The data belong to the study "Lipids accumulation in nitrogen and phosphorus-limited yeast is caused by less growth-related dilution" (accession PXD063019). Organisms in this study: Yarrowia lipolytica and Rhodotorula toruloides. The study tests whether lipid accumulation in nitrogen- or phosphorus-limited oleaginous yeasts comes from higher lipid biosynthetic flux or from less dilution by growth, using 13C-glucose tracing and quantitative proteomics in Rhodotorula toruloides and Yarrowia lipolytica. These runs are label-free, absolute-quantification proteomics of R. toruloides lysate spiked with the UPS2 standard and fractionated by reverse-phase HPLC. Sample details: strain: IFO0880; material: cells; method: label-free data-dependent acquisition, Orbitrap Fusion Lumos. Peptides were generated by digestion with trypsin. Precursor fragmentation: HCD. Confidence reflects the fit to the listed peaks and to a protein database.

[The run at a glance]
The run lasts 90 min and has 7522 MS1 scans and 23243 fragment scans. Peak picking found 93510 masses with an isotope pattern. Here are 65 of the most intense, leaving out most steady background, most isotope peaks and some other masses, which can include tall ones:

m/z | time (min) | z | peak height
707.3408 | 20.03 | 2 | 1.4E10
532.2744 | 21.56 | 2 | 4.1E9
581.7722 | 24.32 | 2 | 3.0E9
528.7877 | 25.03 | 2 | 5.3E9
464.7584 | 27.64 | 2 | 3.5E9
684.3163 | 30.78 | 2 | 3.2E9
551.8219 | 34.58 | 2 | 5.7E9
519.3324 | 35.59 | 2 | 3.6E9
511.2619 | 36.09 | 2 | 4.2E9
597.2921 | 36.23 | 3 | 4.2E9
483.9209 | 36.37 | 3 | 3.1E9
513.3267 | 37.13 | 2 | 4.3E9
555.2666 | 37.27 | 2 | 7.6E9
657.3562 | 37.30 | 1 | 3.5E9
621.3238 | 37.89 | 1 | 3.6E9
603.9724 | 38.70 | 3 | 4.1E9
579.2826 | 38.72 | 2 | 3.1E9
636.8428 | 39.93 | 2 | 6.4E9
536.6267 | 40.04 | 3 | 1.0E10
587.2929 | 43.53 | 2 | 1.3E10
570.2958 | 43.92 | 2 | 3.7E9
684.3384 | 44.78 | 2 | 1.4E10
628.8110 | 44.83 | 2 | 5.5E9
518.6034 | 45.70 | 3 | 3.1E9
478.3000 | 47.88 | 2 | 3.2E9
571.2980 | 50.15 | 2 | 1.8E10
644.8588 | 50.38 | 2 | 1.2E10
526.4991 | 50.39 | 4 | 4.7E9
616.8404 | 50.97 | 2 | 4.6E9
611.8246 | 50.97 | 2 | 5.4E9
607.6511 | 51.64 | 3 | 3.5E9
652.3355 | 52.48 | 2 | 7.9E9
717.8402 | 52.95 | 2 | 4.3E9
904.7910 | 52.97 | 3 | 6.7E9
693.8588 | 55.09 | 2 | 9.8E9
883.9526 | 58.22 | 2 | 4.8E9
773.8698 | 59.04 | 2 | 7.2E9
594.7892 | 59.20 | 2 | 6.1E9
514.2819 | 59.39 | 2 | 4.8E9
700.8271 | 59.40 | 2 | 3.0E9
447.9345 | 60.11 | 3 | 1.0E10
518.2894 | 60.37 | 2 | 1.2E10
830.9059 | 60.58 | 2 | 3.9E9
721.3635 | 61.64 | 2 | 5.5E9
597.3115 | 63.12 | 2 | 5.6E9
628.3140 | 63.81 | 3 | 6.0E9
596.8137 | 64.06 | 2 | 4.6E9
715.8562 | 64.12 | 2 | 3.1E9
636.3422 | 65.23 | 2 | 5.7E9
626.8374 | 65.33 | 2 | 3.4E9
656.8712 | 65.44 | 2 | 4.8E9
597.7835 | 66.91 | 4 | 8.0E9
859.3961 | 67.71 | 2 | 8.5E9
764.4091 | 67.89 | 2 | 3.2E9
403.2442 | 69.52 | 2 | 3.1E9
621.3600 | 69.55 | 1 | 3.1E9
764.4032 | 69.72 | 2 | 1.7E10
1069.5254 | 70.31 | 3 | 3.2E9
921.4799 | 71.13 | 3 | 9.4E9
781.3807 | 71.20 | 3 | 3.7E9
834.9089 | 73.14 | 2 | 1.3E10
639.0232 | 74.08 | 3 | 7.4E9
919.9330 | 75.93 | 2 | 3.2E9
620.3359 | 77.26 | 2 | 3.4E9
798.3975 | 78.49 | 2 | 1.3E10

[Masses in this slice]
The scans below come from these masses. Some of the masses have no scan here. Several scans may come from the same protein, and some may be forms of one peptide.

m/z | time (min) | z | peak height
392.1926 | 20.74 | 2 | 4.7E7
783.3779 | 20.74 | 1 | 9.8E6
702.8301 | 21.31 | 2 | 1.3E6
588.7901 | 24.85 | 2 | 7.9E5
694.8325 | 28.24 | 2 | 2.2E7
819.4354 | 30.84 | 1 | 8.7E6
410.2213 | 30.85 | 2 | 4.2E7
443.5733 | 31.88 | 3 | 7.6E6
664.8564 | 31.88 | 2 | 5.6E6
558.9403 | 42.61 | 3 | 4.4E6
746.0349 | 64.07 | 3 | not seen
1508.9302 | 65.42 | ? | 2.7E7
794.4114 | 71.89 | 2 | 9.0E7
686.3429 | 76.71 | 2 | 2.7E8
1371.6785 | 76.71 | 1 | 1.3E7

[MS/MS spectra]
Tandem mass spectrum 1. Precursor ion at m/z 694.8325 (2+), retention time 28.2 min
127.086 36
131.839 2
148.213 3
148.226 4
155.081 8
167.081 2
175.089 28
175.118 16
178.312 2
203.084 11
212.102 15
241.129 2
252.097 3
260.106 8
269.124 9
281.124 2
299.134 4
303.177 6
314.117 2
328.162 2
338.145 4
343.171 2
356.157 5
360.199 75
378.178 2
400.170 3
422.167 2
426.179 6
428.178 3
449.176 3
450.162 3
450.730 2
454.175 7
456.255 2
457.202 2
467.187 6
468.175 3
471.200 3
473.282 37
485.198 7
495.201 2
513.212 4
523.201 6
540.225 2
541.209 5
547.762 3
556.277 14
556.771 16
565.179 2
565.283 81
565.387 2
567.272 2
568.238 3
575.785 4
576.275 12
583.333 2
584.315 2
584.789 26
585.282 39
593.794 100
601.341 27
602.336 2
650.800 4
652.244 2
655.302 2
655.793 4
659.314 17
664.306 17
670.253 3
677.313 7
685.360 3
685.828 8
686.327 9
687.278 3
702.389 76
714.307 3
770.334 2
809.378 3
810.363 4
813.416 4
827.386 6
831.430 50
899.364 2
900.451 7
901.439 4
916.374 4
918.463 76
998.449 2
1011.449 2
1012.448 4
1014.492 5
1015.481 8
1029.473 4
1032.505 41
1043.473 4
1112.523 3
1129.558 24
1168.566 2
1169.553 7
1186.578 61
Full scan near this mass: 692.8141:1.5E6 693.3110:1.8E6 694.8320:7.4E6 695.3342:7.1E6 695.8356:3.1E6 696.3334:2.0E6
Peak annotations: 175.118 = y1 +R, 303.177 = y2 +Q, 360.199 = y3 +G, 473.282 = y4 +I, 601.341 = y5 +Q, 702.389 = y6 +T, 831.430 = y7 +E, 918.463 = y8 +S, 1032.505 = y9 +N, 1129.558 = y10 +P, 565.283 = y10++, 1186.578 = y11 +G, 593.794 = y11++, 659.314 = y12++ +M, 203.084 = b2 +AM, 260.106 = b3 +G, 471.200 = b5 +PN, 687.278 = b7 +SE, 916.374 = b9 +TQ, 1029.473 = b10 +I, 343.171 = y3-NH3, 456.255 = y4-NH3, 584.315 = y5-NH3, 685.360 = y6-NH3, 813.416 = y7-H2O, 900.451 = y8-H2O, 901.439 = y8-NH3, 450.730 = y8-H2O++, 1014.492 = y9-H2O, 1015.481 = y9-NH3, 1112.523 = y10-NH3, 556.277 = y10-H2O++, 556.771 = y10-NH3++, 1168.566 = y11-H2O, 1169.553 = y11-NH3, 584.789 = y11-H2O++, 585.282 = y11-NH3++, 650.800 = y12-NH3++, 454.175 = b5-NH3, 540.225 = b6-H2O, 541.209 = b6-NH3, 670.253 = b7-NH3, 1011.449 = b10-H2O, 1012.448 = b10-NH3, 175.089 = a2, 685.828 = precursor-H2O++, 127.086 = internal GP-CO, 155.081 = internal GP, 212.102 = internal PN, 269.124 = internal GPN, 281.124 = internal PNS-H2O, 299.134 = internal PNS, 356.157 = internal GPNS, 428.178 = internal PNSE, 686.327 = precursor-H2O++ isotope
Peptide candidates:
* AMGPNSETQIGQR [99%]
From: BY PROTMAP: gi|647396404|emb|CDR38565.1| RHTO0S03e10880g1_1 [Rhodosporidium toruloides] (FGENESH: predicted gene_17.97, A0A0K3CQW5)

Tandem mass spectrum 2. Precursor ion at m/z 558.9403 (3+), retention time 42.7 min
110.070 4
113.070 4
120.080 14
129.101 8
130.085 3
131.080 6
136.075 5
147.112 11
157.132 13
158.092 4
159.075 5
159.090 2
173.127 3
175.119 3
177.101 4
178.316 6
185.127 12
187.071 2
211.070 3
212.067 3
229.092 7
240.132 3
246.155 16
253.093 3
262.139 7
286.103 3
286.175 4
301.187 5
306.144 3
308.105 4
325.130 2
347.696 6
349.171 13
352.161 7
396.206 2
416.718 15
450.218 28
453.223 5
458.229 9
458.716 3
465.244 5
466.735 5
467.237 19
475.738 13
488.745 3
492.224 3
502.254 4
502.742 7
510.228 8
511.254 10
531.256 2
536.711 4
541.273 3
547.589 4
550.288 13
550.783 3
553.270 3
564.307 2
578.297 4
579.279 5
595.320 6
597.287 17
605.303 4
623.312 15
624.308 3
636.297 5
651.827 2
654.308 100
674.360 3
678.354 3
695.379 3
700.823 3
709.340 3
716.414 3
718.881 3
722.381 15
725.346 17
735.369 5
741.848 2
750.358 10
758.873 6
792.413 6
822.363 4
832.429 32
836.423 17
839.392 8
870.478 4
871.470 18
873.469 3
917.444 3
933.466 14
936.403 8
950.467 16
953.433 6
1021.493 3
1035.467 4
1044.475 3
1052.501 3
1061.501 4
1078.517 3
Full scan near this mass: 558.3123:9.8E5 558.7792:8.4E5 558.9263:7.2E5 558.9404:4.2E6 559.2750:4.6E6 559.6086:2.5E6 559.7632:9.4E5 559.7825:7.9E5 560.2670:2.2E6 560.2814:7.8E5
Peak annotations: 147.112 = y1 +K, 262.139 = y2 +D, 349.171 = y3 +S, 450.218 = y4 +T, 597.287 = y5 +F, 654.308 = y6 +G, 725.346 = y7 +A, 839.392 = y8 +N, 953.433 = y9 +N, 1052.501 = y10 +V, 651.827 = y12++ +HI, 709.340 = y13++ +D, 758.873 = y14++ +V, 159.075 = b2 +GT, 510.228 = b5 +VDH, 623.312 = b6 +I, 722.381 = b7 +V, 836.423 = b8 +N, 950.467 = b9 +N, 475.738 = b9++, 1021.493 = b10 +A, 511.254 = b10++, 1078.517 = b11 +G, 129.101 = y1-H2O, 130.085 = y1-NH3, 579.279 = y5-H2O, 636.297 = y6-H2O, 822.363 = y8-NH3, 936.403 = y9-NH3, 1035.467 = y10-NH3, 700.823 = y13-NH3++, 750.358 = y14-NH3++, 240.132 = b3-H2O, 492.224 = b5-H2O, 605.303 = b6-H2O, 466.735 = b9-H2O++, 502.254 = b10-H2O++, 502.742 = b10-NH3++, 1061.501 = b11-NH3, 531.256 = b11-NH3++, 131.080 = a2, 595.320 = a6, 553.270 = precursor-NH3+++, 229.092 = internal NN, 253.093 = internal DH, 306.144 = internal GFT, 352.161 = internal VDH, 465.244 = internal VDHI, 110.070 = immonium H, 120.080 = immonium F
Peptide candidates:
* GTVDHIVNNAGFTSDK [99%]
From: 3-oxoacyl-[acyl-carrier-protein] reductase (AAT19DRAFT_10551, A0A2S9ZZ46)

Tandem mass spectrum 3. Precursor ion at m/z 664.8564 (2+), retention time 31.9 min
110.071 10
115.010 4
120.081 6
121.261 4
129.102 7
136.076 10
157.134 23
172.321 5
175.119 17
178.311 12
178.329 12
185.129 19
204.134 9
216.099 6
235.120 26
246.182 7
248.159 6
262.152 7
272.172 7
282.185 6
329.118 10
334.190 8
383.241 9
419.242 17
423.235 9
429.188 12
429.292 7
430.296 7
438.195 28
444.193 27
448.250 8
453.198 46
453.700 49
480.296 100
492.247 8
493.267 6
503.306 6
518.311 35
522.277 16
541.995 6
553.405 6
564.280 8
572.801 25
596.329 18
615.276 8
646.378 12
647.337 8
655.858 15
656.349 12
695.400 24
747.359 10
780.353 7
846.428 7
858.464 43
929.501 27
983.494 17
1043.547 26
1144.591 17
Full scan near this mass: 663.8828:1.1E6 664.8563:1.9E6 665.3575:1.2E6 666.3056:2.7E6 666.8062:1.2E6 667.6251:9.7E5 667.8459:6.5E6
Peak annotations: 175.119 = y1 +R, 596.329 = y5, 695.400 = y6 +V, 858.464 = y7 +Y, 929.501 = y8 +A, 1043.547 = y9 +N, 522.277 = y9++, 1144.591 = y10 +T, 572.801 = y10++, 185.129 = b2 +AL, 564.280 = y10-NH3++, 157.134 = a2, 655.858 = precursor-H2O++, 656.349 = precursor-NH3++, 110.071 = immonium H, 136.076 = immonium Y
Peptide candidates:
* ALTNAYVNHAVR [99%]
From: RHTO0S09e01882g1_1 (RHTO0S_09e01882g, A0A061B375)

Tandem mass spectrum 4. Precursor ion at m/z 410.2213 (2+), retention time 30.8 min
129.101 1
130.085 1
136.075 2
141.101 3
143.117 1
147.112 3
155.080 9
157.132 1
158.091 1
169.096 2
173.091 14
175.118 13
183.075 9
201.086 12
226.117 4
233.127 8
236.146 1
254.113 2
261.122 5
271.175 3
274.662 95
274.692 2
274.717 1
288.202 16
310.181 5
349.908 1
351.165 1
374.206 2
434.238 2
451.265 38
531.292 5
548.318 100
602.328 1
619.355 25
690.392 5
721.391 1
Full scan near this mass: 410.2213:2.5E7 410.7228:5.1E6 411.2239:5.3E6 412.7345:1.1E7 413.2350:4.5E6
Peak annotations: 175.118 = y1 +R, 288.202 = y2 +L, 451.265 = y3 +Y, 548.318 = y4 +P, 274.662 = y4++, 619.355 = y5 +A, 310.181 = y5++, 690.392 = y6 +A, 201.086 = b2 +EA, 158.091 = y1-NH3, 271.175 = y2-NH3, 434.238 = y3-NH3, 531.292 = y4-NH3, 602.328 = y5-NH3, 183.075 = b2-H2O, 254.113 = b3-H2O, 351.165 = b4-H2O, 173.091 = a2, 141.101 = internal AP-CO, 169.096 = internal AP, 233.127 = internal PY-CO, 261.122 = internal PY, 374.206 = internal PYL, 136.075 = immonium Y
Peptide candidates:
* EAAPYLR [99%]
From: 3-oxoacyl-[acyl-carrier-protein] reductase (AAT19DRAFT_10551, A0A2S9ZZ46)

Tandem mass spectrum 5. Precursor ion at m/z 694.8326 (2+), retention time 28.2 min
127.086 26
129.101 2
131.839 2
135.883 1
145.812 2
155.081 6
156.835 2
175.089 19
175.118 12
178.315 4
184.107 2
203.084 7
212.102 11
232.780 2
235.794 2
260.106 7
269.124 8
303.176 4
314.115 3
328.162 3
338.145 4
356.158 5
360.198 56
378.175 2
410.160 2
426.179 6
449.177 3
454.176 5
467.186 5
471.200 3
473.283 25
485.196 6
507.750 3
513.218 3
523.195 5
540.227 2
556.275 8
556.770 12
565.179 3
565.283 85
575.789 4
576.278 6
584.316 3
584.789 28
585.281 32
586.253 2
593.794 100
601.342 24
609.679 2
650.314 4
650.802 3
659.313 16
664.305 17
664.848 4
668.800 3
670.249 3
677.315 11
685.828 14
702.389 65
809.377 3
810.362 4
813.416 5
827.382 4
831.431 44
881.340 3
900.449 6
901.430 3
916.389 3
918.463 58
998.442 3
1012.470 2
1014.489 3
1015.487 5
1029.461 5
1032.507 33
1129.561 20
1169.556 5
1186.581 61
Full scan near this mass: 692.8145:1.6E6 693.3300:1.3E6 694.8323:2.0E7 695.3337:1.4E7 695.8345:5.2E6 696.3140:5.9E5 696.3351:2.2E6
The same precursor as scan 1 and at about the same time. Shared peaks include that scan's y7, y8, y9, y10, y10++, y11, y11++ and y12++.
Peak annotations: 175.118 = y1 +R, 303.176 = y2 +Q, 360.198 = y3 +G, 473.283 = y4 +I, 601.342 = y5 +Q, 702.389 = y6 +T, 831.431 = y7 +E, 918.463 = y8 +S, 1032.507 = y9 +N, 1129.561 = y10 +P, 565.283 = y10++, 1186.581 = y11 +G, 593.794 = y11++, 659.313 = y12++ +M, 203.084 = b2 +AM, 260.106 = b3 +G, 471.200 = b5 +PN, 916.389 = b9, 1029.461 = b10 +I, 584.316 = y5-NH3, 813.416 = y7-H2O, 900.449 = y8-H2O, 901.430 = y8-NH3, 1014.489 = y9-H2O, 1015.487 = y9-NH3, 507.750 = y9-H2O++, 556.275 = y10-H2O++, 556.770 = y10-NH3++, 1169.556 = y11-NH3, 584.789 = y11-H2O++, 585.281 = y11-NH3++, 650.314 = y12-H2O++, 650.802 = y12-NH3++, 454.176 = b5-NH3, 540.227 = b6-H2O, 670.249 = b7-NH3, 175.089 = a2, 685.828 = precursor-H2O++, 127.086 = internal GP-CO, 155.081 = internal GP, 184.107 = internal PN-CO, 212.102 = internal PN, 269.124 = internal GPN, 356.158 = internal GPNS
Peptide candidates:
* AMGPNSETQIGQR [99%]
From: BY PROTMAP: gi|647396404|emb|CDR38565.1| RHTO0S03e10880g1_1 [Rhodosporidium toruloides] (FGENESH: predicted gene_17.97, A0A0K3CQW5)

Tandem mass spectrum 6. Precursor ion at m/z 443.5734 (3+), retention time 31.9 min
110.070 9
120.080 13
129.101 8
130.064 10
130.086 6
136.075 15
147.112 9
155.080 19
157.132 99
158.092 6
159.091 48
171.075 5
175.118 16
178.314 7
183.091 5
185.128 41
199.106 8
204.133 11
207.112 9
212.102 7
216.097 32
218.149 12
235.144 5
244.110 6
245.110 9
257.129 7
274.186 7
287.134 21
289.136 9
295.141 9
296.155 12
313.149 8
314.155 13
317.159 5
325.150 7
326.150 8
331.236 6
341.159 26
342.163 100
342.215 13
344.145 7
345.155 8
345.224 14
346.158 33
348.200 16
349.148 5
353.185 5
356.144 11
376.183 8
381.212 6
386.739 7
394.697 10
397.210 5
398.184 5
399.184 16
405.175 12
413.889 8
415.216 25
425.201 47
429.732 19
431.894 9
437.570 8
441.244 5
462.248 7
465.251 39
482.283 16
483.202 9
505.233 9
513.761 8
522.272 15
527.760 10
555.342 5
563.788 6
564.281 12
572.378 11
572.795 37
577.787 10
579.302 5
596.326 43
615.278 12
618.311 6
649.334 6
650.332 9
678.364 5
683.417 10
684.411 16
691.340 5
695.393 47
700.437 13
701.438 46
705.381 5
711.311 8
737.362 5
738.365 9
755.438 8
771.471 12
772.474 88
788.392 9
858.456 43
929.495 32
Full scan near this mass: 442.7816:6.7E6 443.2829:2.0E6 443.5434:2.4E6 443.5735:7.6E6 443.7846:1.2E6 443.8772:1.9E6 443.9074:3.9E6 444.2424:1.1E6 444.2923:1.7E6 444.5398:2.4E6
Same neutral mass as scan 3, in a different charge state and at about the same time. The peaks in common include that scan's b2, y1, y5, y6, y7, y8, y9++ and y10++.
Peak annotations: 175.118 = y1 +R, 274.186 = y2 +V, 345.224 = y3 +A, 482.283 = y4 +H, 596.326 = y5 +N, 695.393 = y6 +V, 348.200 = y6++, 858.456 = y7 +Y, 429.732 = y7++, 929.495 = y8 +A, 465.251 = y8++, 522.272 = y9++ +N, 572.795 = y10++ +T, 185.128 = b2 +AL, 158.092 = y1-NH3, 579.302 = y5-NH3, 678.364 = y6-NH3, 513.761 = y9-NH3++, 563.788 = y10-H2O++, 564.281 = y10-NH3++, 157.132 = a2, 437.570 = precursor-H2O+++, 287.134 = internal TNA, 349.148 = internal NAY, 110.070 = immonium H, 136.075 = immonium Y
Peptide candidates:
* ALTNAYVNHAVR [99%]
From: RHTO0S09e01882g1_1 (RHTO0S_09e01882g, A0A061B375)

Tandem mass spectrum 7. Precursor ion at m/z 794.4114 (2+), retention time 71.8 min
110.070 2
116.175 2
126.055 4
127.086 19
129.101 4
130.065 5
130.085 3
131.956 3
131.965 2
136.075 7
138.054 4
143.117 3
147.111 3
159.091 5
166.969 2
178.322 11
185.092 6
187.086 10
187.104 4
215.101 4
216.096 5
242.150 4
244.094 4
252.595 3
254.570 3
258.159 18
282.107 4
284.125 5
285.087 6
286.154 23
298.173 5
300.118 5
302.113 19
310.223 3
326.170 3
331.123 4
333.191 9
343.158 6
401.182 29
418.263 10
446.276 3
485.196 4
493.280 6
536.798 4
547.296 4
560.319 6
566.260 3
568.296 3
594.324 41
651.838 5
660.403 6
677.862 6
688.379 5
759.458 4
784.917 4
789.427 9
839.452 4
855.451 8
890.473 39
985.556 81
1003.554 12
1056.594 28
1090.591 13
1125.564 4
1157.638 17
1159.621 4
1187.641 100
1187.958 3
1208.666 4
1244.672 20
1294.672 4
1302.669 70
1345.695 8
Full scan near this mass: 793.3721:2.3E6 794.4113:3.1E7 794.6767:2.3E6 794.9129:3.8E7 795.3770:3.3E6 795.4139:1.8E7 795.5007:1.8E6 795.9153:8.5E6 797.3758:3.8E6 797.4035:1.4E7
Peak annotations: 147.111 = y1 +K, 333.191 = y2 +W, 446.276 = y3 +I, 560.319 = y4 +N, 688.379 = y5 +Q, 789.427 = y6 +T, 890.473 = y7 +T, 1003.554 = y8 +I, 1090.591 = y9 +S, 1187.641 = y10 +P, 594.324 = y10++, 1302.669 = y11 +D, 651.838 = y11++, 286.154 = b2 +VW, 401.182 = b3 +D, 129.101 = y1-H2O, 130.085 = y1-NH3, 493.280 = y8-H2O++, 536.798 = y9-H2O++, 258.159 = a2, 185.092 = internal PS, 282.107 = internal DPS-H2O, 298.173 = internal PSI, 300.118 = internal DPS, 302.113 = internal WD, 159.091 = immonium W
Peptide candidates:
* VWDPSITTQNIWK [99%]
From: BY PROTMAP: gi|647396404|emb|CDR38565.1| RHTO0S03e10880g1_1 [Rhodosporidium toruloides] (FGENESH: predicted gene_17.97, A0A0K3CQW5)

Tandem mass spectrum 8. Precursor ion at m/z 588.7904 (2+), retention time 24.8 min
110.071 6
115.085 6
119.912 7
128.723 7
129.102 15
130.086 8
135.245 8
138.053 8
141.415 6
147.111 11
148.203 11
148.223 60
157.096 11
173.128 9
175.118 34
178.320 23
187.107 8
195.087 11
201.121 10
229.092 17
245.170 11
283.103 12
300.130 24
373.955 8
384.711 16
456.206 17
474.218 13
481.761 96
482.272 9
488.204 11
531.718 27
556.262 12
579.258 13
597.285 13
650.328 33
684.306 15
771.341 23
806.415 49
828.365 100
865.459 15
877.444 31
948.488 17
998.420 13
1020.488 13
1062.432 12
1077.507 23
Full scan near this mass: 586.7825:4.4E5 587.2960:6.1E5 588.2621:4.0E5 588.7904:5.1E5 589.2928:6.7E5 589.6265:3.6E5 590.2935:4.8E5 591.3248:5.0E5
Peak annotations: 175.118 = y1 +R, 650.328 = y6, 806.415 = y8 +GV, 877.444 = y9 +A, 948.488 = y10 +A, 229.092 = b2 +NN, 300.130 = b3 +A, 283.103 = b3-NH3
Peptide candidates:
* NNAAGVGYGTPR [85%]
From: BY PROTMAP: gi|647396404|emb|CDR38565.1| RHTO0S03e10880g1_1 [Rhodosporidium toruloides] (FGENESH: predicted gene_17.97, A0A0K3CQW5)

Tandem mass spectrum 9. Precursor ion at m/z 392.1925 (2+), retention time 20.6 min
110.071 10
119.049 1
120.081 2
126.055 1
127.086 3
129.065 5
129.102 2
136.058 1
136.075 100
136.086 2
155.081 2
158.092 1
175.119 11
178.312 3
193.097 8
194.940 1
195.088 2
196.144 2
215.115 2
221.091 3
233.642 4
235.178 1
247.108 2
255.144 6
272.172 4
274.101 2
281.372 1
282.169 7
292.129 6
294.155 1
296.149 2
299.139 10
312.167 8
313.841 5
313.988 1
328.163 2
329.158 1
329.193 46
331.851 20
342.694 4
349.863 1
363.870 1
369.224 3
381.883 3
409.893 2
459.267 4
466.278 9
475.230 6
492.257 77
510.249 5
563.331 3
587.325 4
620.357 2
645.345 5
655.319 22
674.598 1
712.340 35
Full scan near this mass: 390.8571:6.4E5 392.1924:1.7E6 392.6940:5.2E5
Peak annotations: 175.119 = y1 +R, 272.172 = y2 +P, 329.193 = y3 +G, 492.257 = y4 +Y, 655.319 = y5 +Y, 328.163 = y5++, 712.340 = y6 +G, 129.065 = b2 +AG, 292.129 = b3 +Y, 158.092 = y1-NH3, 255.144 = y2-NH3, 312.167 = y3-NH3, 475.230 = y4-NH3, 127.086 = internal GP-CO, 155.081 = internal GP, 193.097 = internal GY-CO, 221.091 = internal GY, 136.075 = immonium Y
Peptide candidates:
* AGYYGPR [99%]
From: Small ribosomal subunit protein mS33 (FGENESH: predicted gene_7.183, A0A0K3CH63)

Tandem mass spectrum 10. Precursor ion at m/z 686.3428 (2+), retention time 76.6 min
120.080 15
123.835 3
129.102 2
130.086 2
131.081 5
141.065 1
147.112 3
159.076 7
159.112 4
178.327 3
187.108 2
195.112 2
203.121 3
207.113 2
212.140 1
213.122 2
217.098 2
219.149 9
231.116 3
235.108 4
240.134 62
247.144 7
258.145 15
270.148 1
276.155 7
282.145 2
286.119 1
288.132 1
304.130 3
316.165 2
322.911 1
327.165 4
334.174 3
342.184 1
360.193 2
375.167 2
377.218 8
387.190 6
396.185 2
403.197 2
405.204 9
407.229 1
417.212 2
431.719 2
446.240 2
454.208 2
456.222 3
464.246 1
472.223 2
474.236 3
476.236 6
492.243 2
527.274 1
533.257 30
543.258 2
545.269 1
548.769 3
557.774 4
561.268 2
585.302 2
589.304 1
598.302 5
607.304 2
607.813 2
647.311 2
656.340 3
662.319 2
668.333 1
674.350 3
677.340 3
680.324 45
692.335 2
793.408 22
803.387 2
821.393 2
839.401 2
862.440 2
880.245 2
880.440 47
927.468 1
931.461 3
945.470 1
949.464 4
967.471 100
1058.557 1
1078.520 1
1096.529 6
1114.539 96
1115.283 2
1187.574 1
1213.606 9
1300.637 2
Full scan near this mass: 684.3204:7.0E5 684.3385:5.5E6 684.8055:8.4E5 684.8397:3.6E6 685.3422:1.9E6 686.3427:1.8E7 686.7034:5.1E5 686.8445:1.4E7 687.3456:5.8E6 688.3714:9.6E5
Peak annotations: 147.112 = y1 +K, 276.155 = y2 +E, 476.236 = y4 +AE, 533.257 = y5 +G, 680.324 = y6 +F, 793.408 = y7 +L, 880.440 = y8 +S, 1114.539 = y10 +FS, 557.774 = y10++, 1213.606 = y11 +V, 607.304 = y11++, 1300.637 = y12 +S, 159.076 = b2 +AS, 258.145 = b3 +V, 492.243 = b5 +FS, 1096.529 = b11, 129.102 = y1-H2O, 130.086 = y1-NH3, 387.190 = y3-H2O, 662.319 = y6-H2O, 431.719 = y8-H2O++, 548.769 = y10-H2O++, 598.302 = y11-H2O++, 141.065 = b2-H2O, 240.134 = b3-H2O, 474.236 = b5-H2O, 561.268 = b6-H2O, 674.350 = b7-H2O, 1078.520 = b11-H2O, 131.081 = a2, 677.340 = precursor-H2O++, 159.112 = internal SV-CO, 187.108 = internal SV, 207.113 = internal FS-CO, 217.098 = internal FS-H2O, 219.149 = internal VF-CO, 235.108 = internal FS, 247.144 = internal VF, 316.165 = internal SVF-H2O, 334.174 = internal SVF, 120.080 = immonium F
Peptide candidates:
* ASVFSSLFGAEEK [99%]
From: 60Kd inner membrane protein-domain containing protein (FGENESH: predicted gene_13.25, A0A0K3CL17)

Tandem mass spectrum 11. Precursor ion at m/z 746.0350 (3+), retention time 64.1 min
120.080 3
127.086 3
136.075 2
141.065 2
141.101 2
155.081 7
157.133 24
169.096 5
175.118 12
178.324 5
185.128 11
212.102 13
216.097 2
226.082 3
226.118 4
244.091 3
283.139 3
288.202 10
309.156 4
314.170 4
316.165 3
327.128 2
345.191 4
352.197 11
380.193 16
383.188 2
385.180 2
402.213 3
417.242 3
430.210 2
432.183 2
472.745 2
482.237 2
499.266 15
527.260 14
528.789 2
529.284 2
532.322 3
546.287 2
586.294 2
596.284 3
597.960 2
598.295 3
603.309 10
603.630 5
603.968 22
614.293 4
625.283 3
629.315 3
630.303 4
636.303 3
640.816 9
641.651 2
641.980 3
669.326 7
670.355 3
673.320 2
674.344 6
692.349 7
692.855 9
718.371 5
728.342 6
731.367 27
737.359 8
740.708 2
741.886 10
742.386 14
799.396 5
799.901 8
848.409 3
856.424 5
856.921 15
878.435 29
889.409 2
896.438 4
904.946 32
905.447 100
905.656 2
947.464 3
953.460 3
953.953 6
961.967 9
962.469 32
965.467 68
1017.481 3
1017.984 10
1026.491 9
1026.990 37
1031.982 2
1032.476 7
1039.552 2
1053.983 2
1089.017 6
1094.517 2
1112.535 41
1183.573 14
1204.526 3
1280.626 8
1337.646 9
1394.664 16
Peak annotations: no assignments
Peptide candidates: none found

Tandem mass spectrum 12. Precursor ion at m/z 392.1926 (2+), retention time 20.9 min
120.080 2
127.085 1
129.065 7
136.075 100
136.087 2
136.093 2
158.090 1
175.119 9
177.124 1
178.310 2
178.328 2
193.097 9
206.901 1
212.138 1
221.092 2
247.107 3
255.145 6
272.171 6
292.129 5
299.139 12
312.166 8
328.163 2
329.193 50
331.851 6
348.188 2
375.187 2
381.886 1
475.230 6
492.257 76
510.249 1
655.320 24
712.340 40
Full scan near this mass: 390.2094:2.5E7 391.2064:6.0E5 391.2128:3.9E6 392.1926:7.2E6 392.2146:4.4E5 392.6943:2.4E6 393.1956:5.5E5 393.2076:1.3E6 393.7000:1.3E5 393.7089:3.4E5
Same precursor as scan 9 and at about the same time. Shared peaks include scan 9's b3, y1, y2, y3, y4, y5, y5++ and y6.
Peak annotations: 175.119 = y1 +R, 272.171 = y2 +P, 329.193 = y3 +G, 492.257 = y4 +Y, 655.320 = y5 +Y, 328.163 = y5++, 712.340 = y6 +G, 129.065 = b2 +AG, 292.129 = b3 +Y, 158.090 = y1-NH3, 255.145 = y2-NH3, 312.166 = y3-NH3, 475.230 = y4-NH3, 193.097 = internal GY-CO, 221.092 = internal GY, 136.075 = immonium Y
Peptide candidates:
* AGYYGPR [99%]
From: Small ribosomal subunit protein mS33 (FGENESH: predicted gene_7.183, A0A0K3CH63)

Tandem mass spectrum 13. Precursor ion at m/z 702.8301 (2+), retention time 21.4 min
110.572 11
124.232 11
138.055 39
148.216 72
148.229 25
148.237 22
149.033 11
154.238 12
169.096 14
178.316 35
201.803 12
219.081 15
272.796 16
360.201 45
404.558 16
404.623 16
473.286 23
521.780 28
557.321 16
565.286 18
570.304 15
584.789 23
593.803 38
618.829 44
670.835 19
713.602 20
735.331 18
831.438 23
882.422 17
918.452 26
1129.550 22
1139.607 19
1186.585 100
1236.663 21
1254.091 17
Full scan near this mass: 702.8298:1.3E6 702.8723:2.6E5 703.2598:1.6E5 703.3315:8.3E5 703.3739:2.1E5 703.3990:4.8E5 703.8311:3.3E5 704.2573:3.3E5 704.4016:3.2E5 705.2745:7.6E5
Compared with scan 5, this peptide measures about 16.00 Da heavier. The peaks in common include that scan's y3, y4, y7, y10++, y11 and y11++. Moved by the same mass: that scan's b2 to 219.081.
Peak annotations: 360.201 = y3 +GQR, 473.286 = y4 +I, 831.438 = y7 +ETQ, 565.286 = y10++ +PNS, 1186.585 = y11 +G, 593.803 = y11++, 219.081 = b2 +AM(ox), 584.789 = y11-H2O++, 670.835 = precursor-CH4SO++
Peptide candidates:
* AM(ox)GPNSETQIGQR [99%]
From: BY PROTMAP: gi|647396404|emb|CDR38565.1| RHTO0S03e10880g1_1 [Rhodosporidium toruloides] (FGENESH: predicted gene_17.97, A0A0K3CQW5)

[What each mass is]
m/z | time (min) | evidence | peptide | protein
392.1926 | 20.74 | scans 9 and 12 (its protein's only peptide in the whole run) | AGYYGPR | Small ribosomal subunit protein mS33 (A0A0K3CH63) (rests on one peptide)
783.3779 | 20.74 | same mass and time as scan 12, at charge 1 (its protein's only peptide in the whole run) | AGYYGPR | Small ribosomal subunit protein mS33 (A0A0K3CH63) (rests on one peptide)
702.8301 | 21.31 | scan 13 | AM(ox)GPNSETQIGQR | BY PROTMAP: gi|647396404|emb|CDR38565.1| RHTO0S03e10880g1_1 [Rhodosporidium toruloides] (A0A0K3CQW5)
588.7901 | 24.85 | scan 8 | NNAAGVGYGTPR | BY PROTMAP: gi|647396404|emb|CDR38565.1| RHTO0S03e10880g1_1 [Rhodosporidium toruloides] (A0A0K3CQW5)
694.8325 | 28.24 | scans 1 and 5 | AMGPNSETQIGQR | BY PROTMAP: gi|647396404|emb|CDR38565.1| RHTO0S03e10880g1_1 [Rhodosporidium toruloides] (A0A0K3CQW5)
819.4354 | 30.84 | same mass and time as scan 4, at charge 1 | EAAPYLR | 3-oxoacyl-[acyl-carrier-protein] reductase (A0A2S9ZZ46)
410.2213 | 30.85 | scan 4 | EAAPYLR | 3-oxoacyl-[acyl-carrier-protein] reductase (A0A2S9ZZ46)
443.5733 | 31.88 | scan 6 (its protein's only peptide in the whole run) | ALTNAYVNHAVR | RHTO0S09e01882g1_1 (A0A061B375) (rests on one peptide)
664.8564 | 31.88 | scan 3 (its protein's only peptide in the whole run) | ALTNAYVNHAVR | RHTO0S09e01882g1_1 (A0A061B375) (rests on one peptide)
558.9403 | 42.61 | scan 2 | GTVDHIVNNAGFTSDK | 3-oxoacyl-[acyl-carrier-protein] reductase (A0A2S9ZZ46)
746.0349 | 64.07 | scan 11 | not assigned | -
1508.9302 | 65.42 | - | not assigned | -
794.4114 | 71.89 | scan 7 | VWDPSITTQNIWK | BY PROTMAP: gi|647396404|emb|CDR38565.1| RHTO0S03e10880g1_1 [Rhodosporidium toruloides] (A0A0K3CQW5)
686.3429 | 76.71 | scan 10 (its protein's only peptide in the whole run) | ASVFSSLFGAEEK | 60Kd inner membrane protein-domain containing protein (A0A0K3CL17) (rests on one peptide)
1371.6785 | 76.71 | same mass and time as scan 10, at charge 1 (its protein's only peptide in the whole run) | ASVFSSLFGAEEK | 60Kd inner membrane protein-domain containing protein (A0A0K3CL17) (rests on one peptide)

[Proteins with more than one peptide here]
- Scans 1, 5, 7, 8 and 13: 3 peptides of BY PROTMAP: gi|647396404|emb|CDR38565.1| RHTO0S03e10880g1_1 [Rhodosporidium toruloides] (FGENESH: predicted gene_17.97, A0A0K3CQW5). These scans cover residues 133-144, 516-528 and 583-595 of its 673 residues.
- Scans 2 and 4: 2 peptides of 3-oxoacyl-[acyl-carrier-protein] reductase (AAT19DRAFT_10551, A0A2S9ZZ46). These scans cover residues 104-119 and 146-152 of its 297 residues.